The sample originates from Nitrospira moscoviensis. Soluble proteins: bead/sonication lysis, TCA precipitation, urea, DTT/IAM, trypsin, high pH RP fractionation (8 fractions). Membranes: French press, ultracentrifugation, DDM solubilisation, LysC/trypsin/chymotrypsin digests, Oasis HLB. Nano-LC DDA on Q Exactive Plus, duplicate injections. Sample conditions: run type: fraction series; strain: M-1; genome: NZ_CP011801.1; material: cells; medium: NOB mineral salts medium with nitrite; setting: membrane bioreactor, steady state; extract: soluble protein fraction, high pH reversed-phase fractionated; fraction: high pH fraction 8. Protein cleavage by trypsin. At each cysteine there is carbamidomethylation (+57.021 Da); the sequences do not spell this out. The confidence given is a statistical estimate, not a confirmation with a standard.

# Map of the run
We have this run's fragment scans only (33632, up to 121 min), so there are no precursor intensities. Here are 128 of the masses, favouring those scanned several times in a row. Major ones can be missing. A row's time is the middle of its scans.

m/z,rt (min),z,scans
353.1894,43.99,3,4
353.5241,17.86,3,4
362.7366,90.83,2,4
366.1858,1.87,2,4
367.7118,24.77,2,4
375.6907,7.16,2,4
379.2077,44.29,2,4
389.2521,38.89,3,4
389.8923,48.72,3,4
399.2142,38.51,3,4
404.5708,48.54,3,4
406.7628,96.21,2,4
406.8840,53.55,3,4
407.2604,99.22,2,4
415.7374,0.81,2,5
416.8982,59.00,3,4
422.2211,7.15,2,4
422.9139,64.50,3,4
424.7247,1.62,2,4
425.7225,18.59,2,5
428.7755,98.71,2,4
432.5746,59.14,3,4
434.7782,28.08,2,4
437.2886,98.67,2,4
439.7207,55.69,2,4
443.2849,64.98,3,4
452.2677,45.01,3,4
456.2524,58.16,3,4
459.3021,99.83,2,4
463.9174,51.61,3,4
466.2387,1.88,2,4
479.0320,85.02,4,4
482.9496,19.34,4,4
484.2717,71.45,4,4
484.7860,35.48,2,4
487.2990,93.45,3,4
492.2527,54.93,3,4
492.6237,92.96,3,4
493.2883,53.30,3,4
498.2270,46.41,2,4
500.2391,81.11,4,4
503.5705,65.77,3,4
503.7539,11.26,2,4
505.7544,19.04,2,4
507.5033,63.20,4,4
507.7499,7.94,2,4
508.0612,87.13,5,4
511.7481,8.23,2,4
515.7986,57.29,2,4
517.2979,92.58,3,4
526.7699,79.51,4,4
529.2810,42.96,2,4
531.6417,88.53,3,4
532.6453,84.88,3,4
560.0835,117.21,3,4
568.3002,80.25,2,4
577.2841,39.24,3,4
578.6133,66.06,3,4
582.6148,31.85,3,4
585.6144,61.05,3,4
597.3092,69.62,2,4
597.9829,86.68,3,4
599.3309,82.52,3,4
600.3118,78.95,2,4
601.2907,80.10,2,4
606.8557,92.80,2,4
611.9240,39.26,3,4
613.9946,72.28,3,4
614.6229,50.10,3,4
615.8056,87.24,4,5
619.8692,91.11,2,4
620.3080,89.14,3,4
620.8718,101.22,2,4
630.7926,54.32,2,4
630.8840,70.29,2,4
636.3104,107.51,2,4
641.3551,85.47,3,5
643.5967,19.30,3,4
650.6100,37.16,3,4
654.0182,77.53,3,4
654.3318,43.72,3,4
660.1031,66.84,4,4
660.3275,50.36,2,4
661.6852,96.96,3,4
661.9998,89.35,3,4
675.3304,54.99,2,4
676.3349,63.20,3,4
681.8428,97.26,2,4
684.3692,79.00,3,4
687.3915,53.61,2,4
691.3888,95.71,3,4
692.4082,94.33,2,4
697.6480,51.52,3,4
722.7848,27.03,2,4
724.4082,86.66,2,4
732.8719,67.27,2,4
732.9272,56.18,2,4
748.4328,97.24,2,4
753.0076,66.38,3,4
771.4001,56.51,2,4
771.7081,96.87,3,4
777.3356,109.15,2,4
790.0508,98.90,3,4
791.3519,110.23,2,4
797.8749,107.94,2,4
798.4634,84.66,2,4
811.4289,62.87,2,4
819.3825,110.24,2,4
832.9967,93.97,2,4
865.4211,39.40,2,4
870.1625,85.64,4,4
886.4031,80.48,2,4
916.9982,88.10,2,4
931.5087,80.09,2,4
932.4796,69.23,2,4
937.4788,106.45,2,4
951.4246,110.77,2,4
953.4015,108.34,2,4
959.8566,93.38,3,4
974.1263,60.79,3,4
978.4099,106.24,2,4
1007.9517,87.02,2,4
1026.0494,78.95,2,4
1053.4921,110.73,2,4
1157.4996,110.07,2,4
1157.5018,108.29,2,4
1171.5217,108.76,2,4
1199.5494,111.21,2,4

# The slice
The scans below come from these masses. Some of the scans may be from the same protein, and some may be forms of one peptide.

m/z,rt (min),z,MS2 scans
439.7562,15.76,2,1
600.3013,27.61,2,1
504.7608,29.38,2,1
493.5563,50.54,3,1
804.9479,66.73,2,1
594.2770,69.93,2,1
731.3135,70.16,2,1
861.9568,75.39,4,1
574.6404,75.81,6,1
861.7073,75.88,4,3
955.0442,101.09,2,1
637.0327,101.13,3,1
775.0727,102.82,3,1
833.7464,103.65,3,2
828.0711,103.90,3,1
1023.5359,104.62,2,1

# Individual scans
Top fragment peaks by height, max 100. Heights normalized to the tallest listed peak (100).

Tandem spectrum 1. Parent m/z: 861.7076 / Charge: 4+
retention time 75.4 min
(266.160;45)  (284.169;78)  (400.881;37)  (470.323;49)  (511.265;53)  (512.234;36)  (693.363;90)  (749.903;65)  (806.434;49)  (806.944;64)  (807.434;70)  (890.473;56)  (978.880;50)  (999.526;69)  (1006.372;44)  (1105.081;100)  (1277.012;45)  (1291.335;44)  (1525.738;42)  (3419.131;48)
Assignment: AAGRPGHIFNLGHGILPSTPVDHVAATIEMVHK with an M+1 precursor (prob. 0.60)
From: Uroporphyrinogen decarboxylase (hemE, A0A0K2G989), if the peptide is right
Marked peaks:
ion	m/z
y(2)-18	266.160
y(2)	284.169
b(10)^2	511.265
b(14)^2	693.363
b(15)^2	749.903
b(16)^2	806.434
b(9)-17	890.473
y(9)	999.526

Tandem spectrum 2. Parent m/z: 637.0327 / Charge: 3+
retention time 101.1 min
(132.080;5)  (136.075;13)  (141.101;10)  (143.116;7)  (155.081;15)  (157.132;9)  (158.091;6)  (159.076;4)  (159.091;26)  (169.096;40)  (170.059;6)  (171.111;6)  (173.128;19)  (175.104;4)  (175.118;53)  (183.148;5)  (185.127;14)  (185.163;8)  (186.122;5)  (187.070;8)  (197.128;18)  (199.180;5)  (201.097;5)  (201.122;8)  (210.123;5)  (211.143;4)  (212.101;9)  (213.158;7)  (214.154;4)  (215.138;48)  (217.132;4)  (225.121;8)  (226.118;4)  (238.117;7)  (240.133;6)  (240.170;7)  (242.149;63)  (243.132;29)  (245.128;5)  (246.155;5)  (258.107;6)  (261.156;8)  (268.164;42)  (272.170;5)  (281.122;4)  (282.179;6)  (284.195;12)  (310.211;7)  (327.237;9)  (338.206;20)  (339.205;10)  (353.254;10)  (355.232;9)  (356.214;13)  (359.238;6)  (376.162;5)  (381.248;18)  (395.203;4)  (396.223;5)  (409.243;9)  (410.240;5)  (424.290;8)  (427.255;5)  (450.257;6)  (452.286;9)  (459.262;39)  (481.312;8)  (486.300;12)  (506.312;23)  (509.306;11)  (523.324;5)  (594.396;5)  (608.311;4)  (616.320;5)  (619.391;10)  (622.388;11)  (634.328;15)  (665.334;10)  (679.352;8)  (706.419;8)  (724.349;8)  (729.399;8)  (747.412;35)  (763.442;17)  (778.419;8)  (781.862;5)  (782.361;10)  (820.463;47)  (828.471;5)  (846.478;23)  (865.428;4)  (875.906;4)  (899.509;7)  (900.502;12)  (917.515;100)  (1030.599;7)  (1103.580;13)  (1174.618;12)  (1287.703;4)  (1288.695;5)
Assignment: AGLLPAVLAGEPGGSLFLAR (prob. 0.99)
From: Glutamate 5-kinase (proB, A0A0K2G8X7)
Marked peaks:
ion	m/z
y(1)-17	158.091
y(1)	175.118
internal-PGG	212.101
a(3)	214.154
b(3)	242.149
y(2)	246.155
internal-AGE	258.107
internal-PAV	268.164
internal-LPA	282.179
internal-GLL	284.195
a(4)	327.237
b(4)	355.232
y(3)	359.238
internal-GLLP	381.248
a(5)	424.290
y(9)-18^2	450.257
b(5)	452.286
y(9)^2	459.262
y(4)	506.312
internal-PAVLAG	509.306
b(6)	523.324
a(7)	594.396
y(5)	619.391
b(7)	622.388
y(6)	706.419
y(15)^2	729.399
y(7)	763.442
y(8)	820.463
y(9)-18	899.509
y(9)	917.515
y(11)	1103.580
y(12)	1174.618
y(13)	1287.703

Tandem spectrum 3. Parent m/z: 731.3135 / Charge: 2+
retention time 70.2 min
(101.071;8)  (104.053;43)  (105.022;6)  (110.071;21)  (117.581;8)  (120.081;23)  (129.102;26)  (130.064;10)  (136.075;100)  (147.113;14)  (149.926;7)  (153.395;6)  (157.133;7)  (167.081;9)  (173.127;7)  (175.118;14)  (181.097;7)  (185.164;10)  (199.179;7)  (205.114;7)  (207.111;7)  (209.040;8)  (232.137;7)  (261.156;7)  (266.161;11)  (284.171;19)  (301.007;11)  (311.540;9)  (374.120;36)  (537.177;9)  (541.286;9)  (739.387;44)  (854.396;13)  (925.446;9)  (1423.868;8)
Assignment: [Gln->pyro-Glu]-QMMYADPTAWHK (prob. 0.99)
From: Uroporphyrinogen decarboxylase (hemE, A0A0K2G989)
Marked peaks:
ion	m/z
imm Q	101.071
imm M	104.053
imm H	110.071
y(1)-18	129.102
imm Y	136.075
y(1)	147.113
y(2)-18	266.161
y(2)	284.171
b(3)	374.120
b(4)	537.177
y(4)	541.286
y(6)	739.387
y(8)	925.446

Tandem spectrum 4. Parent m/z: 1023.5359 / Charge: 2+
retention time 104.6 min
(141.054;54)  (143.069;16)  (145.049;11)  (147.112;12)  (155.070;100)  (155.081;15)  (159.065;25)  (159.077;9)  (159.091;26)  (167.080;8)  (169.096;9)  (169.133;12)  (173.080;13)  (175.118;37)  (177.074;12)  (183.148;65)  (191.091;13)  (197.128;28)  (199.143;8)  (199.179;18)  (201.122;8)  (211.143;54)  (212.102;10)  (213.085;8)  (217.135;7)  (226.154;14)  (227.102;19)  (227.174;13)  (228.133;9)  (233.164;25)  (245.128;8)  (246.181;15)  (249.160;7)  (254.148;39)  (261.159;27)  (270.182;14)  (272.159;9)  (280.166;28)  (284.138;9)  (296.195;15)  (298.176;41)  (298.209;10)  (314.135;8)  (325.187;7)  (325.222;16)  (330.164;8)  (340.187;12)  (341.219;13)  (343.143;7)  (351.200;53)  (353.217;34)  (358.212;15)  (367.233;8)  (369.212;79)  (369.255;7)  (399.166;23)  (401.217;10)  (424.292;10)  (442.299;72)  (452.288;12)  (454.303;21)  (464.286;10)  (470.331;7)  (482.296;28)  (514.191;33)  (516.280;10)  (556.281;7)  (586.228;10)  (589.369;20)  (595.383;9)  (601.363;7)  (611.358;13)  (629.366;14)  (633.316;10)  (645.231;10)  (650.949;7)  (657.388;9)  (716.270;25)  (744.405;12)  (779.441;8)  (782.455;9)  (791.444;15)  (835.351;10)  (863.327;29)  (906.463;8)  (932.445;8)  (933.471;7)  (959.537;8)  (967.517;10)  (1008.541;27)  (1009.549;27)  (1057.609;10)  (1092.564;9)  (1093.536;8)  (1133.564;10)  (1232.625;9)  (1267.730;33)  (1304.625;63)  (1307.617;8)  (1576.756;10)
Assignment: LFPLSAIPWDDMAFPVVK (prob. 0.99)
From: Putative Nudix hydrolase, MutT family (NITMOv2_2319, A0A0K2GCZ2)
Marked peaks:
ion	m/z
y(1)	147.112
imm W	159.091
a(2)	233.164
y(2)	246.181
b(2)	261.159
b(3)	358.212
y(4)-18	424.292
y(4)	442.299
y(5)	589.369
b(6)-18	611.358
b(6)	629.366
y(7)	791.444
y(8)	906.463
y(11)	1304.625

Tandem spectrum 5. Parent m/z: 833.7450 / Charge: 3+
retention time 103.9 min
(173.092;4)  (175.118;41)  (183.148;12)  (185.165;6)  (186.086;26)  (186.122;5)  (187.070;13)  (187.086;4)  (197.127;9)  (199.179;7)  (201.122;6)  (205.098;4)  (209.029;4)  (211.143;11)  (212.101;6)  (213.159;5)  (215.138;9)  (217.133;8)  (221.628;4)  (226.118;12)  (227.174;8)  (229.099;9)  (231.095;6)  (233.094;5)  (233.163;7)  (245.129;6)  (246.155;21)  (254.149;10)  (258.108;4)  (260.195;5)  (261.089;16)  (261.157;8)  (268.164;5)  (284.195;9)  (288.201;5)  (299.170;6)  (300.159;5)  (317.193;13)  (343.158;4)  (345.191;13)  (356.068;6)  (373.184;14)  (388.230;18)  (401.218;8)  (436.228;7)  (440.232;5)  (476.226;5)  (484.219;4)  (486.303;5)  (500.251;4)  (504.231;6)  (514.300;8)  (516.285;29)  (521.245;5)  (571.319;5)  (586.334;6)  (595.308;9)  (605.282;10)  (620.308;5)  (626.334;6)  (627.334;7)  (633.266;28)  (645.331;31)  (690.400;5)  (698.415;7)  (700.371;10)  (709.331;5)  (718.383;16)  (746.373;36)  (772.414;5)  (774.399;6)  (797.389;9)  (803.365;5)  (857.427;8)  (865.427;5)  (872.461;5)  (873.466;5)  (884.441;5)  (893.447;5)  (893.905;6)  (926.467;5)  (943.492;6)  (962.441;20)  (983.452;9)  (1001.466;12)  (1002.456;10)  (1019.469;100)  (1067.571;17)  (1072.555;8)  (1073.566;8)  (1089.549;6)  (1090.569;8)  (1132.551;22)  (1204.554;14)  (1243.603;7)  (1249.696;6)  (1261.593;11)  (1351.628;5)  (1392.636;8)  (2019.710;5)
Assignment: LGLWTFPAGFM[Oxidation]EIGESTEQAAAR with an M+1 precursor (prob. 0.90)
From: Putative Nudix hydrolase, MutT family (NITMOv2_2319, A0A0K2GCZ2)
Marked peaks:
ion	m/z
y(1)	175.118
internal-GE	187.070
internal-GF	205.098
internal-FP-28	217.133
internal-PAG	226.118
internal-TE	231.095
internal-FP	245.129
y(2)	246.155
internal-EQ	258.108
b(3)	284.195
y(3)-17	300.159
y(3)	317.193
internal-FPAG	373.184
y(4)	388.230
internal-LWT	401.218
y(5)	516.285
b(5)	571.319
y(6)	645.331
b(6)-18	700.371
b(6)	718.383
y(7)	746.373
b(9)	943.492
y(9)	962.441
y(10)-18	1001.466
y(10)-17	1002.456
y(10)	1019.469
b(10)-18	1072.555
b(10)-18 M+1	1073.566
b(10)	1090.569
y(11)	1132.551
y(12)-18	1243.603
y(12)	1261.593

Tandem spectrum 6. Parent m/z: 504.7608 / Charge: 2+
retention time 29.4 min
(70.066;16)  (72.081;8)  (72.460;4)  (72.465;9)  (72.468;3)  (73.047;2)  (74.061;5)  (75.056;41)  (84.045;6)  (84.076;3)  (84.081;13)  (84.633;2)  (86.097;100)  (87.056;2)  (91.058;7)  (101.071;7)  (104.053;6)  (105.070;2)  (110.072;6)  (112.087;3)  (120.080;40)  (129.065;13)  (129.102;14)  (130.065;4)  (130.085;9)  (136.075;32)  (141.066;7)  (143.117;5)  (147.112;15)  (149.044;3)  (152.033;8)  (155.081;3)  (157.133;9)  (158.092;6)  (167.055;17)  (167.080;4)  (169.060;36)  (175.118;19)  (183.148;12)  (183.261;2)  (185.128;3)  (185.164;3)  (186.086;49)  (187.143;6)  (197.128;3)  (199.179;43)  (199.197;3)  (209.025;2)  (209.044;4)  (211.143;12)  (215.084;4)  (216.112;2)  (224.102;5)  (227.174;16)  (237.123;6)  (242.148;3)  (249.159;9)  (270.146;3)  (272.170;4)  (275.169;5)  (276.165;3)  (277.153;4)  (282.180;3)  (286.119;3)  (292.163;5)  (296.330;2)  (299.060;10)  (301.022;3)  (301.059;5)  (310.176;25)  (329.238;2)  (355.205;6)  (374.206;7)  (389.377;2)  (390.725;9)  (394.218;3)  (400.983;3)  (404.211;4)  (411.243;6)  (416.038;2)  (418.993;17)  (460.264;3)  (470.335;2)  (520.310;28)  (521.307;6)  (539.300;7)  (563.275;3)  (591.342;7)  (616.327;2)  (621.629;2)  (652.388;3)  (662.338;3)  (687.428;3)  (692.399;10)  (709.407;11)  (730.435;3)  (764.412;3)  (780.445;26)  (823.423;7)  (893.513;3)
Assignment: GQMTAPIYK (prob. 0.99)
From: Putative Nudix hydrolase, MutT family (NITMOv2_2319, A0A0K2GCZ2)
Marked peaks:
ion	m/z
imm P	70.066
imm T	74.061
imm Q-17	84.045
imm K-17	84.081
imm L/I	86.097
imm Q	101.071
imm M	104.053
y(1)-18	129.102
y(1)-17	130.085
imm Y	136.075
y(1)	147.112
a(2)	158.092
b(2)-17	169.060
b(2)	186.086
internal-TAP	270.146
internal-API	282.180
y(2)-18	292.163
y(2)	310.176
internal-PIY	374.206
y(4)	520.310
y(5)	591.342
y(6)	692.399
y(7)	823.423
Apparently also in the isolation window: LLAGLQHVR/2 at m/z 503.81, with y(1) 175.118, b(2) 227.174, y(3) 411.243, y(4) 539.300, y(5) 652.388, y(6) 709.407, y(7) 780.445

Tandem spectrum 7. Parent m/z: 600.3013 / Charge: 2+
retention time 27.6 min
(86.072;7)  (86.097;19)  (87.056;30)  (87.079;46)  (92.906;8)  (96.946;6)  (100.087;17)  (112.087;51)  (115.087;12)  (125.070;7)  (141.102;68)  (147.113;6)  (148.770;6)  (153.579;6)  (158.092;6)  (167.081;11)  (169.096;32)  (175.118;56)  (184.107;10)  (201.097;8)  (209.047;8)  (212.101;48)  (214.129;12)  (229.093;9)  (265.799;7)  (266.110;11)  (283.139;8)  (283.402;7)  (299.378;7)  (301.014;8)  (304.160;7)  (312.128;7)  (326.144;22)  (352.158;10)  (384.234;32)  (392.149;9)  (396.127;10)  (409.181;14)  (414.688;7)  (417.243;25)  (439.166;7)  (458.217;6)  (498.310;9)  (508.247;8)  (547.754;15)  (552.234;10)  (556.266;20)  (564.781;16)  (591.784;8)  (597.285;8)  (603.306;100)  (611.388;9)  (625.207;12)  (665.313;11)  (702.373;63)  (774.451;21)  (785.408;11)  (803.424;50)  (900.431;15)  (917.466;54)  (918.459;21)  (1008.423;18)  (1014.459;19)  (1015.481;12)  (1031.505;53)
Assignment: APNNTVGELER (prob. 0.99)
From: Small ribosomal subunit protein bS6 (rpsF, A0A0K2G8Z5)
Marked peaks:
ion	m/z
imm L/I	86.097
imm N	87.056
imm R-17	112.087
a(2)	141.102
y(1)-17	158.092
b(2)	169.096
y(1)	175.118
internal-PN-28	184.107
internal-NN-28	201.097
internal-PN	212.101
internal-NN	229.093
b(3)-17	266.110
b(3)	283.139
y(2)	304.160
internal-PNN	326.144
y(3)	417.243
y(10)-17^2	556.266
y(10)^2	564.781
precursor-17^2	591.784
y(5)	603.306
y(6)	702.373
y(7)-18	785.408
y(7)	803.424
y(8)-17	900.431
y(8)	917.466
y(9)	1031.505

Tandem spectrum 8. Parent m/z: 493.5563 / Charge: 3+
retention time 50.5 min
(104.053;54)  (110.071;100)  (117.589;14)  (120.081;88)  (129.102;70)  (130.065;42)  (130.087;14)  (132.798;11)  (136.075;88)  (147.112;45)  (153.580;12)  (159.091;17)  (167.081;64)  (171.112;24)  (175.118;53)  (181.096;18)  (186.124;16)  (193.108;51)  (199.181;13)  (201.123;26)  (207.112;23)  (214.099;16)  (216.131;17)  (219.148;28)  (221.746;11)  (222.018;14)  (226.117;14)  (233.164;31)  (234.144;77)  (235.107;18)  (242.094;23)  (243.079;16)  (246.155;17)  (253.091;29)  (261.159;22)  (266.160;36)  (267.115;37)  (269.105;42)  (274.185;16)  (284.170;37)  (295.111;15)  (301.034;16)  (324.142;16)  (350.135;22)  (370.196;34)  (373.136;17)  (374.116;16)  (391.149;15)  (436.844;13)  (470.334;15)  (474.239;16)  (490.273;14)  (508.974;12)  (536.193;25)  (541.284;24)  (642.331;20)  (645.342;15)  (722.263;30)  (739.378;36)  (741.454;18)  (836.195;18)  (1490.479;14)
Relative to scan 3, the neutral mass is about 17.03 Da heavier. Shared peaks include scan 3's y(1), y(2), y(4) and y(6). Moved by the same mass: that scan's b(3) to 391.149.
Assignment: QMMYADPTAWHK (prob. 0.99)
From: Uroporphyrinogen decarboxylase (hemE, A0A0K2G989)
Marked peaks:
ion	m/z
imm M	104.053
imm H	110.071
y(1)-18	129.102
y(1)-17	130.087
imm Y	136.075
y(1)	147.112
imm W	159.091
b(2)-18	242.094
b(2)-17	243.079
y(2)-18	266.160
y(2)	284.170
internal-YAD	350.135
y(6)^2	370.196
b(3)-18	373.136
b(3)-17	374.116
b(3)	391.149
b(4)-18	536.193
y(4)	541.284
y(5)	642.331
b(6)-18	722.263
y(6)	739.378

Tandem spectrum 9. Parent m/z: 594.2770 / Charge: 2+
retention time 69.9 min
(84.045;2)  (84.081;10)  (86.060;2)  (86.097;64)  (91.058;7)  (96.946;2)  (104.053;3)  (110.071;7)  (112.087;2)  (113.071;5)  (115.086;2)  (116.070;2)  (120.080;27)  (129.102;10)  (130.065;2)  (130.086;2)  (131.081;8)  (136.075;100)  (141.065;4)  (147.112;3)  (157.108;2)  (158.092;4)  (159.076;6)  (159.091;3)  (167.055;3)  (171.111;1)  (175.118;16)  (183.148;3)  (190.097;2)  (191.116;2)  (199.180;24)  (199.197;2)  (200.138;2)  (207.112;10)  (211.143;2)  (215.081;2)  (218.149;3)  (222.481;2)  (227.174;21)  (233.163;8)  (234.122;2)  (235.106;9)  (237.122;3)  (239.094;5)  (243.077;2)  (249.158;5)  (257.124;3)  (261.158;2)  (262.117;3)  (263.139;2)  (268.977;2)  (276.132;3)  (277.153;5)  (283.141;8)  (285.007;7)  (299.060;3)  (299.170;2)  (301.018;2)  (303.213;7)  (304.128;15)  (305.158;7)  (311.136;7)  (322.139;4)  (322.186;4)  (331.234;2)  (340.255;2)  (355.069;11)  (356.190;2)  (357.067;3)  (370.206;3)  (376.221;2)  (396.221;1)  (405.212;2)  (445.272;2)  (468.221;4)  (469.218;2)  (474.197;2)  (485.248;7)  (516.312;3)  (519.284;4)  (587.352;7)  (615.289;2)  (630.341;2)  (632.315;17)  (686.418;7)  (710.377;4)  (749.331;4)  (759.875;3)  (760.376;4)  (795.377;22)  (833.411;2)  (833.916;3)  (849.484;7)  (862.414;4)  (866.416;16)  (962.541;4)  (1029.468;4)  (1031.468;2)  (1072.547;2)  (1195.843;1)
Assignment: GTYAYFYFR (prob. 0.99)
From: Small ribosomal subunit protein bS6 (rpsF, A0A0K2G8Z5)
Marked peaks:
ion	m/z
imm R-17	112.087
imm F	120.080
a(2)	131.081
imm Y	136.075
b(2)-18	141.065
y(1)-18	157.108
y(1)-17	158.092
b(2)	159.076
y(1)	175.118
internal-YA-28	207.112
internal-YA	235.106
internal-YF-28	283.141
b(3)-18	304.128
y(2)-17	305.158
internal-YF	311.136
b(3)	322.139
y(2)	322.186
y(3)-17	468.221
internal-YFY	474.197
y(3)	485.248
y(4)-17	615.289
y(4)	632.315
y(5)	795.377
y(6)	866.416
y(7)	1029.468
Apparently also in the isolation window: LLIYVAANLAK/2 at m/z 594.87, with y(1) 147.112, y(2) 218.149, b(2) 227.174, y(3) 331.234, b(3) 340.255, y(4) 445.272, y(5) 516.312, y(6) 587.352, y(7) 686.418, y(8) 849.484

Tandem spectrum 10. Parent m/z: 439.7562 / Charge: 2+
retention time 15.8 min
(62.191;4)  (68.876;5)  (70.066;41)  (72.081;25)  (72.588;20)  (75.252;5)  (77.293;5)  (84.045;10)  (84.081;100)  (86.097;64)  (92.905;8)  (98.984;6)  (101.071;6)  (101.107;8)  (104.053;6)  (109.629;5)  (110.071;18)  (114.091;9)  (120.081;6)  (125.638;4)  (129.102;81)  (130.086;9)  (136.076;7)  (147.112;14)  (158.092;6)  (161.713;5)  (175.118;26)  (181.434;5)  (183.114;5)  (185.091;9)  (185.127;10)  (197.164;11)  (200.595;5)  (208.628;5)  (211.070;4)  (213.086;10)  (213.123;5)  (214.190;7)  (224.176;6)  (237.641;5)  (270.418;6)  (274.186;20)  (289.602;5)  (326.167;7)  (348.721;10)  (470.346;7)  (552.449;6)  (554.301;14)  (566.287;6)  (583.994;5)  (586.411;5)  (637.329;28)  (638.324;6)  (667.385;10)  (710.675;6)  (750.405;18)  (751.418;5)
Assignment: KLAYEVR (prob. 0.99)
From: Small ribosomal subunit protein bS6 (rpsF, A0A0K2G8Z5)
Marked peaks:
ion	m/z
imm V	72.081
imm E-18	84.045
imm K-17	84.081
imm L/I	86.097
a(1)	101.107
imm Y	136.076
y(1)-17	158.092
y(1)	175.118
a(2)	214.190
b(2)-18	224.176
y(2)	274.186
y(4)	566.287
y(5)	637.329
y(6)	750.405

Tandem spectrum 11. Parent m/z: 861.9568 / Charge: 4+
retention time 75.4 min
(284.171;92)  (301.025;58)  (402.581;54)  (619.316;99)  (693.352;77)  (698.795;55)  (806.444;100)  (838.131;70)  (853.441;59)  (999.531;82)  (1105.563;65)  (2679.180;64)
Assignment: AAGRPGHIFNLGHGILPSTPVDHVAATIEMVHK with an M+2 precursor (prob. 0.60)
From: Uroporphyrinogen decarboxylase (hemE, A0A0K2G989), if the peptide is right
Marked peaks:
ion	m/z
y(2)	284.171
internal-PVDHVA	619.316
b(14)^2	693.352
b(16)^2	806.444
y(9)	999.531

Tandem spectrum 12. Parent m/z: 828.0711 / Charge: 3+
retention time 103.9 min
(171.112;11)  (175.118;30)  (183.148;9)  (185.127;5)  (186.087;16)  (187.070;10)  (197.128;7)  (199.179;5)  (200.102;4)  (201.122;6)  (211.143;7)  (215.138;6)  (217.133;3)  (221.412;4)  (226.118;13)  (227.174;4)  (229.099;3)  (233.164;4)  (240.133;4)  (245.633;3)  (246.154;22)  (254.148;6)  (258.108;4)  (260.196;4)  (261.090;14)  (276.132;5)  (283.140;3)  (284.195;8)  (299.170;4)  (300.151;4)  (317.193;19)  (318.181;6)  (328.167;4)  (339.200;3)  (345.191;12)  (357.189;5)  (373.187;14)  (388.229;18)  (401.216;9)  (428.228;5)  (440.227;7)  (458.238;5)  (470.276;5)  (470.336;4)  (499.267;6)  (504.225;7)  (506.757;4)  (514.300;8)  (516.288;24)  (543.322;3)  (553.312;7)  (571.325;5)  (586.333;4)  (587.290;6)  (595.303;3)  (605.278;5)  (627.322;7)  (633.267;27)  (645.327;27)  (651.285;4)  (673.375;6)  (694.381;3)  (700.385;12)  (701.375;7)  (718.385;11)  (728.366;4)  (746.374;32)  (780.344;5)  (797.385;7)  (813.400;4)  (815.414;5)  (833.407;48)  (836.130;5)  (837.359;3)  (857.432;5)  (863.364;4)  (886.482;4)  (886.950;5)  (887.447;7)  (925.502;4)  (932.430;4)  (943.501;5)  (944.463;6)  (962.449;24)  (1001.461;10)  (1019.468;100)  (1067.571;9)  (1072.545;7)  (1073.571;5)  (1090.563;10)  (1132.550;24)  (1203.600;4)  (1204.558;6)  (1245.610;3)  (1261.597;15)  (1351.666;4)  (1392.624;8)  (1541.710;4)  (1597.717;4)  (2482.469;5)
Assignment: LGLWTFPAGFMEIGESTEQAAAR (prob. 0.99)
From: Putative Nudix hydrolase, MutT family (NITMOv2_2319, A0A0K2GCZ2)
Marked peaks:
ion	m/z
b(2)	171.112
y(1)	175.118
internal-GE	187.070
internal-QA	200.102
internal-PAG	226.118
y(2)	246.154
internal-EQ	258.108
internal-ME	261.090
internal-AGF	276.132
b(3)	284.195
internal-EIG	300.151
y(3)	317.193
internal-GLW	357.189
internal-FPAG	373.187
y(4)	388.229
internal-LWT	401.216
internal-GLWT	458.238
b(4)	470.276
y(5)-17	499.267
internal-PAGFM	504.225
y(5)	516.288
b(5)-18	553.312
b(5)	571.325
y(6)-18	627.322
internal-PAGFME	633.267
y(6)	645.327
b(6)-18	700.385
b(6)	718.385
y(7)-18	728.366
y(7)	746.374
y(8)	833.407
b(8)	886.482
b(9)-18	925.502
b(9)	943.501
y(9)	962.449
y(10)-18	1001.461
y(10)	1019.468
b(10)-18	1072.545
b(10)	1090.563
y(11)	1132.550
b(11)-18	1203.600
y(12)	1261.597
y(13)	1392.624
Apparently also in the isolation window: ANLPMVFQGLVVM[Oxidation]PLYVGYDLK/3 at m/z 828.44, with b(2) 186.087, y(2) 260.196, b(3) 299.170, y(5) 595.303, y(7) 857.432, y(9) 1067.571

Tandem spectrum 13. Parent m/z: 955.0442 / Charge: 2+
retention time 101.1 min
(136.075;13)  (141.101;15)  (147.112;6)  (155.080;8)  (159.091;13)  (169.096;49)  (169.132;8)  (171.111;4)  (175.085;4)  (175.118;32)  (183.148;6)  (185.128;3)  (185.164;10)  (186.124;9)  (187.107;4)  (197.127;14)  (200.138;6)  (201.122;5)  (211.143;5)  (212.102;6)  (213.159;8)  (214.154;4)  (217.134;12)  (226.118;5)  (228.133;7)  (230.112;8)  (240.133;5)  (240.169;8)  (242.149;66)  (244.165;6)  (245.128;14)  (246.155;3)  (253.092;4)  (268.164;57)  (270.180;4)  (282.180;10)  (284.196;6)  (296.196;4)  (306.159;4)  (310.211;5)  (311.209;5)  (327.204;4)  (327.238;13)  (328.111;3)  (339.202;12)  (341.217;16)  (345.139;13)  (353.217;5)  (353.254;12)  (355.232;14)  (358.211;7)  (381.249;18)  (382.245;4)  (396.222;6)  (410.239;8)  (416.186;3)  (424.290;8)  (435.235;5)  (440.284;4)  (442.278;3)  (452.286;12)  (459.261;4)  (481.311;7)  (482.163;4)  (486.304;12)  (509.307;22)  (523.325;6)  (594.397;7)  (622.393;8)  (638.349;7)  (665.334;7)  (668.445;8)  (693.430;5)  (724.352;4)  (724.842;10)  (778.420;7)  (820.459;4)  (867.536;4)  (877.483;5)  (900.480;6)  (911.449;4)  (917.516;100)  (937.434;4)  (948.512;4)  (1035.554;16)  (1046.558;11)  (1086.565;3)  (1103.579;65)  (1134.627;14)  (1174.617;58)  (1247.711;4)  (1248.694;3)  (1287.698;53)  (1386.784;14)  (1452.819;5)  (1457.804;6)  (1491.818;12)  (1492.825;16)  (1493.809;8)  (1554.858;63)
Same neutral mass as scan 2, in a different charge state and at about the same time. Shared peaks include that scan's b(7), y(1), y(2), y(8), y(9), y(11), y(12) and y(13).
Assignment: AGLLPAVLAGEPGGSLFLAR (prob. 0.99)
From: Glutamate 5-kinase (proB, A0A0K2G8X7)
Marked peaks:
ion	m/z
internal-PA-28	141.101
internal-PG	155.080
internal-PA	169.096
internal-GL	171.111
y(1)	175.118
internal-LP-28	183.148
internal-LA	185.128
internal-VL-28	185.164
internal-SL	201.122
internal-LP	211.143
internal-PGG	212.102
internal-VL	213.159
a(3)	214.154
b(3)	242.149
y(2)	246.155
internal-PAV	268.164
internal-LPA	282.180
internal-GLL	284.196
a(4)	327.238
internal-VLAG	341.217
b(4)	355.232
internal-GLLP	381.249
a(5)	424.290
b(5)	452.286
internal-PAVLAG	509.307
b(6)	523.325
a(7)	594.397
b(7)	622.393
y(8)	820.459
y(9)	917.516
y(10)	1046.558
y(11)	1103.579
y(12)	1174.617
y(13)	1287.698
y(15)	1457.804
y(16)	1554.858

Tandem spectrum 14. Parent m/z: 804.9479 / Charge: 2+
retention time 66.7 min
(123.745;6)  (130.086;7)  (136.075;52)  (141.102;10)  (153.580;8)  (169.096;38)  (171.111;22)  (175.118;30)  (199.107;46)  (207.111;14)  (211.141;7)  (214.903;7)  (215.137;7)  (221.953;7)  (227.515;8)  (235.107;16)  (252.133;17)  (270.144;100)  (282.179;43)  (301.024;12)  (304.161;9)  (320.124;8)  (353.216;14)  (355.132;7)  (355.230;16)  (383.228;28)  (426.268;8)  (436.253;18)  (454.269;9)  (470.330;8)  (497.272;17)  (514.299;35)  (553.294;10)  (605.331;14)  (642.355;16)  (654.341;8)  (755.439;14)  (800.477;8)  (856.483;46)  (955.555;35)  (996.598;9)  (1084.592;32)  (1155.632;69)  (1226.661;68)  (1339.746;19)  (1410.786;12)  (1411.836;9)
Assignment: TPALAAEVTLQPIER (prob. 0.99)
From: Uroporphyrinogen decarboxylase (hemE, A0A0K2G989)
Marked peaks:
ion	m/z
internal-PA-28	141.102
internal-PA	169.096
a(2)	171.111
y(1)	175.118
b(2)	199.107
internal-PI	211.141
internal-TL	215.137
b(3)-18	252.133
b(3)	270.144
internal-PAL	282.179
y(2)	304.161
internal-PALA	353.216
a(4)	355.230
b(4)	383.228
a(5)	426.268
b(5)-18	436.253
b(5)	454.269
y(4)-17	497.272
y(4)	514.299
internal-PALAAE	553.294
y(11)-17^2	605.331
y(5)	642.355
b(7)	654.341
y(6)	755.439
y(7)	856.483
y(8)	955.555
y(9)	1084.592
y(10)	1155.632
y(11)	1226.661
y(12)	1339.746
y(13)	1410.786

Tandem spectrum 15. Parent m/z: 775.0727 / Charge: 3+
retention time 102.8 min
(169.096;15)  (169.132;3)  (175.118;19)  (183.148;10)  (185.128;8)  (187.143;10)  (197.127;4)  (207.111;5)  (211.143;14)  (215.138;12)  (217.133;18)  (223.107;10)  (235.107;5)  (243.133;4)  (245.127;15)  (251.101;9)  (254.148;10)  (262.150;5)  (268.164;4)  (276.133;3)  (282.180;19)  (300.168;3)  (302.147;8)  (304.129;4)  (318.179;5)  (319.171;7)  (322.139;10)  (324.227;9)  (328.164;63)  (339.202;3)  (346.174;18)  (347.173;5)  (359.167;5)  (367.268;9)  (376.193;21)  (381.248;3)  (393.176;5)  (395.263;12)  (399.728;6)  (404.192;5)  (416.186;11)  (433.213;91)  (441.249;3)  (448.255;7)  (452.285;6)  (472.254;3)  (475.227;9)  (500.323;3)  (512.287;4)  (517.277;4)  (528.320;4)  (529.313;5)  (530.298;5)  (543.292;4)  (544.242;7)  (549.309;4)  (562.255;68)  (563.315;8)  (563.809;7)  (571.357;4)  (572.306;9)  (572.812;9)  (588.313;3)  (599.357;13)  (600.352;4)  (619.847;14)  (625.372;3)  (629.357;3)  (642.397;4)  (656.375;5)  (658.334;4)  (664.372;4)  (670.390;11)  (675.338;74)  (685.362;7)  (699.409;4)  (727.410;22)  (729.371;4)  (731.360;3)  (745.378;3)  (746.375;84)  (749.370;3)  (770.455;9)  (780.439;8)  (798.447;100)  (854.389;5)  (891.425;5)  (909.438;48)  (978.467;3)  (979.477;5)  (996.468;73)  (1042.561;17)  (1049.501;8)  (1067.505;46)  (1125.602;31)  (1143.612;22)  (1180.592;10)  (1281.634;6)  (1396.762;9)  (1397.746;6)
Assignment: APLIGFAGAPFTLASYAIEGGGSR (prob. 0.99)
From: Uroporphyrinogen decarboxylase (hemE, A0A0K2G989)
Marked peaks:
ion	m/z
b(2)	169.096
y(1)	175.118
internal-PL-28	183.148
internal-LA	185.128
internal-TL-28	187.143
internal-TL-18	197.127
internal-YA-28	207.111
internal-PL	211.143
internal-TL	215.138
internal-PF-28	217.133
internal-SY-28	223.107
internal-YA	235.107
internal-IE	243.133
internal-PF	245.127
internal-SY	251.101
y(2)	262.150
internal-GFA	276.133
b(3)	282.180
y(3)-17	302.147
internal-ASY-18	304.129
internal-IGF	318.179
y(3)	319.171
internal-ASY	322.139
internal-PLI	324.227
internal-PFT-18	328.164
internal-PFT	346.174
y(4)-17	359.167
a(4)	367.268
y(4)	376.193
internal-PLIG	381.248
internal-ASYA	393.176
b(4)	395.263
y(5)-17	416.186
y(5)	433.213
b(5)	452.285
internal-PFTLA	530.298
y(6)-18	544.242
y(6)	562.255
a(6)	571.357
b(6)	599.357
a(7)	642.397
b(7)	670.390
y(7)	675.338
b(8)	727.410
y(8)	746.375
a(9)	770.455
b(9)-18	780.439
b(9)	798.447
y(9)-18	891.425
y(9)	909.438
y(10)-18	978.467
y(10)	996.468
b(11)	1042.561
y(11)-18	1049.501
y(11)	1067.505
b(12)-18	1125.602
b(12)	1143.612
y(12)	1180.592
y(13)	1281.634
b(15)-18	1396.762

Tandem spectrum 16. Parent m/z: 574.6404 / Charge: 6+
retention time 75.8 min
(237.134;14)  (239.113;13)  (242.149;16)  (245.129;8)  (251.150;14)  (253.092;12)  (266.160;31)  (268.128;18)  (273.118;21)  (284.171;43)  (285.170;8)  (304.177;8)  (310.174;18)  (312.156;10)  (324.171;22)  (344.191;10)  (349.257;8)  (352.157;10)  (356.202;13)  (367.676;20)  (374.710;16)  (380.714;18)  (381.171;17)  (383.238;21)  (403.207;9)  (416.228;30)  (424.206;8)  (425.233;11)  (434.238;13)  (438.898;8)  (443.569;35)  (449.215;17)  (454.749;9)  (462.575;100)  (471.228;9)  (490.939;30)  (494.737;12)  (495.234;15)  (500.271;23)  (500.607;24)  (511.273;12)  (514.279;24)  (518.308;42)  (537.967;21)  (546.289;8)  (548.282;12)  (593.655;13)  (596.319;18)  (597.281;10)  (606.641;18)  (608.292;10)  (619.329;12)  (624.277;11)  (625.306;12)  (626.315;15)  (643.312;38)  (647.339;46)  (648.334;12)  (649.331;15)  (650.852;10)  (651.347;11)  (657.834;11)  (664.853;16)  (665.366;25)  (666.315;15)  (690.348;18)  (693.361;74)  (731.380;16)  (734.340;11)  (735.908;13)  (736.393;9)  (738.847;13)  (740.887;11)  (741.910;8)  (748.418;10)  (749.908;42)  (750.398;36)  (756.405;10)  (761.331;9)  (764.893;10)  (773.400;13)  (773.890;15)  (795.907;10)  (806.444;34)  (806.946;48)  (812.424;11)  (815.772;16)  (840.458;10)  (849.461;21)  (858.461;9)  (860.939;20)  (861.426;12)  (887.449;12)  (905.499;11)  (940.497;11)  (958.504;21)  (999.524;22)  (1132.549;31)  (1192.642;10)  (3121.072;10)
Assignment: AAGRPGHIFNLGHGILPSTPVDHVAATIEMVHK (prob. 0.99)
From: Uroporphyrinogen decarboxylase (hemE, A0A0K2G989)
Marked peaks:
ion	m/z
internal-VAA	242.149
y(2)-18	266.160
y(2)	284.171
internal-PVD	312.156
b(7)^2	324.171
internal-VDH	352.157
b(4)	356.202
b(8)^2	380.714
y(3)	383.238
b(13)^3	443.569
internal-PVDH	449.215
b(14)^3	462.575
y(9)^2	500.271
b(10)^2	511.273
y(4)	514.279
b(16)^3	537.967
internal-PVDHV	548.282
b(12)^2	596.319
y(5)-18	625.306
y(5)	643.312
b(7)	647.339
b(13)^2	664.853
b(20)^3	665.366
b(14)^2	693.361
b(15)-18^2	740.887
b(15)^2	749.908
y(6)	756.405
y(14)-18^2	764.893
b(16)^2	806.444
b(16)^2 M+1	806.946
b(19)-17^2	940.497
y(9)	999.524

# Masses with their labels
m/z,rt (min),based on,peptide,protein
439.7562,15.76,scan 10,KLAYEVR,rpsF
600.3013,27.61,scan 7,APNNTVGELER,rpsF
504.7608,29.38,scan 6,GQMTAPIYK,"Putative Nudix hydrolase, MutT family (A0A0K2GCZ2)"
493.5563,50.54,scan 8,QMMYADPTAWHK,hemE
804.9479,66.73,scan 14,TPALAAEVTLQPIER,hemE
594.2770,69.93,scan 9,GTYAYFYFR,rpsF
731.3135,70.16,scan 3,[Gln->pyro-Glu]-QMMYADPTAWHK,hemE
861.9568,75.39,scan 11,AAGRPGHIFNLGHGILPSTPVDHVAATIEMVHK with an M+2 precursor (uncertain),"hemE, if the peptide is right"
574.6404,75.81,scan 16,AAGRPGHIFNLGHGILPSTPVDHVAATIEMVHK,hemE
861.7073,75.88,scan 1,AAGRPGHIFNLGHGILPSTPVDHVAATIEMVHK with an M+1 precursor (uncertain),"hemE, if the peptide is right"
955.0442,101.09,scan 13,AGLLPAVLAGEPGGSLFLAR,proB
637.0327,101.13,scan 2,AGLLPAVLAGEPGGSLFLAR,proB
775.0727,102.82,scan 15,APLIGFAGAPFTLASYAIEGGGSR,hemE
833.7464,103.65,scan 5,LGLWTFPAGFM[Oxidation]EIGESTEQAAAR with an M+1 precursor,"Putative Nudix hydrolase, MutT family (A0A0K2GCZ2)"
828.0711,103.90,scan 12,LGLWTFPAGFMEIGESTEQAAAR,"Putative Nudix hydrolase, MutT family (A0A0K2GCZ2)"
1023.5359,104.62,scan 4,LFPLSAIPWDDMAFPVVK,"Putative Nudix hydrolase, MutT family (A0A0K2GCZ2)"

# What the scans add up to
- Scans 3, 8, 14, 15 and 16: 4 peptides of Uroporphyrinogen decarboxylase (hemE, A0A0K2G989). These scans cover residues 47-61, 133-156, 163-174 and 305-337 of its 341 residues. Scans 1 and 11 may belong here too.
- Scans 4, 5, 6 and 12: 3 peptides of Putative Nudix hydrolase, MutT family (NITMOv2_2319, A0A0K2GCZ2). These scans cover residues 62-84, 117-125 and 135-152 of its 178 residues.
- Scans 7, 9 and 10: 3 peptides of Small ribosomal subunit protein bS6 (rpsF, A0A0K2G8Z5). These scans cover residues 47-53 and 58-77 of its 115 residues.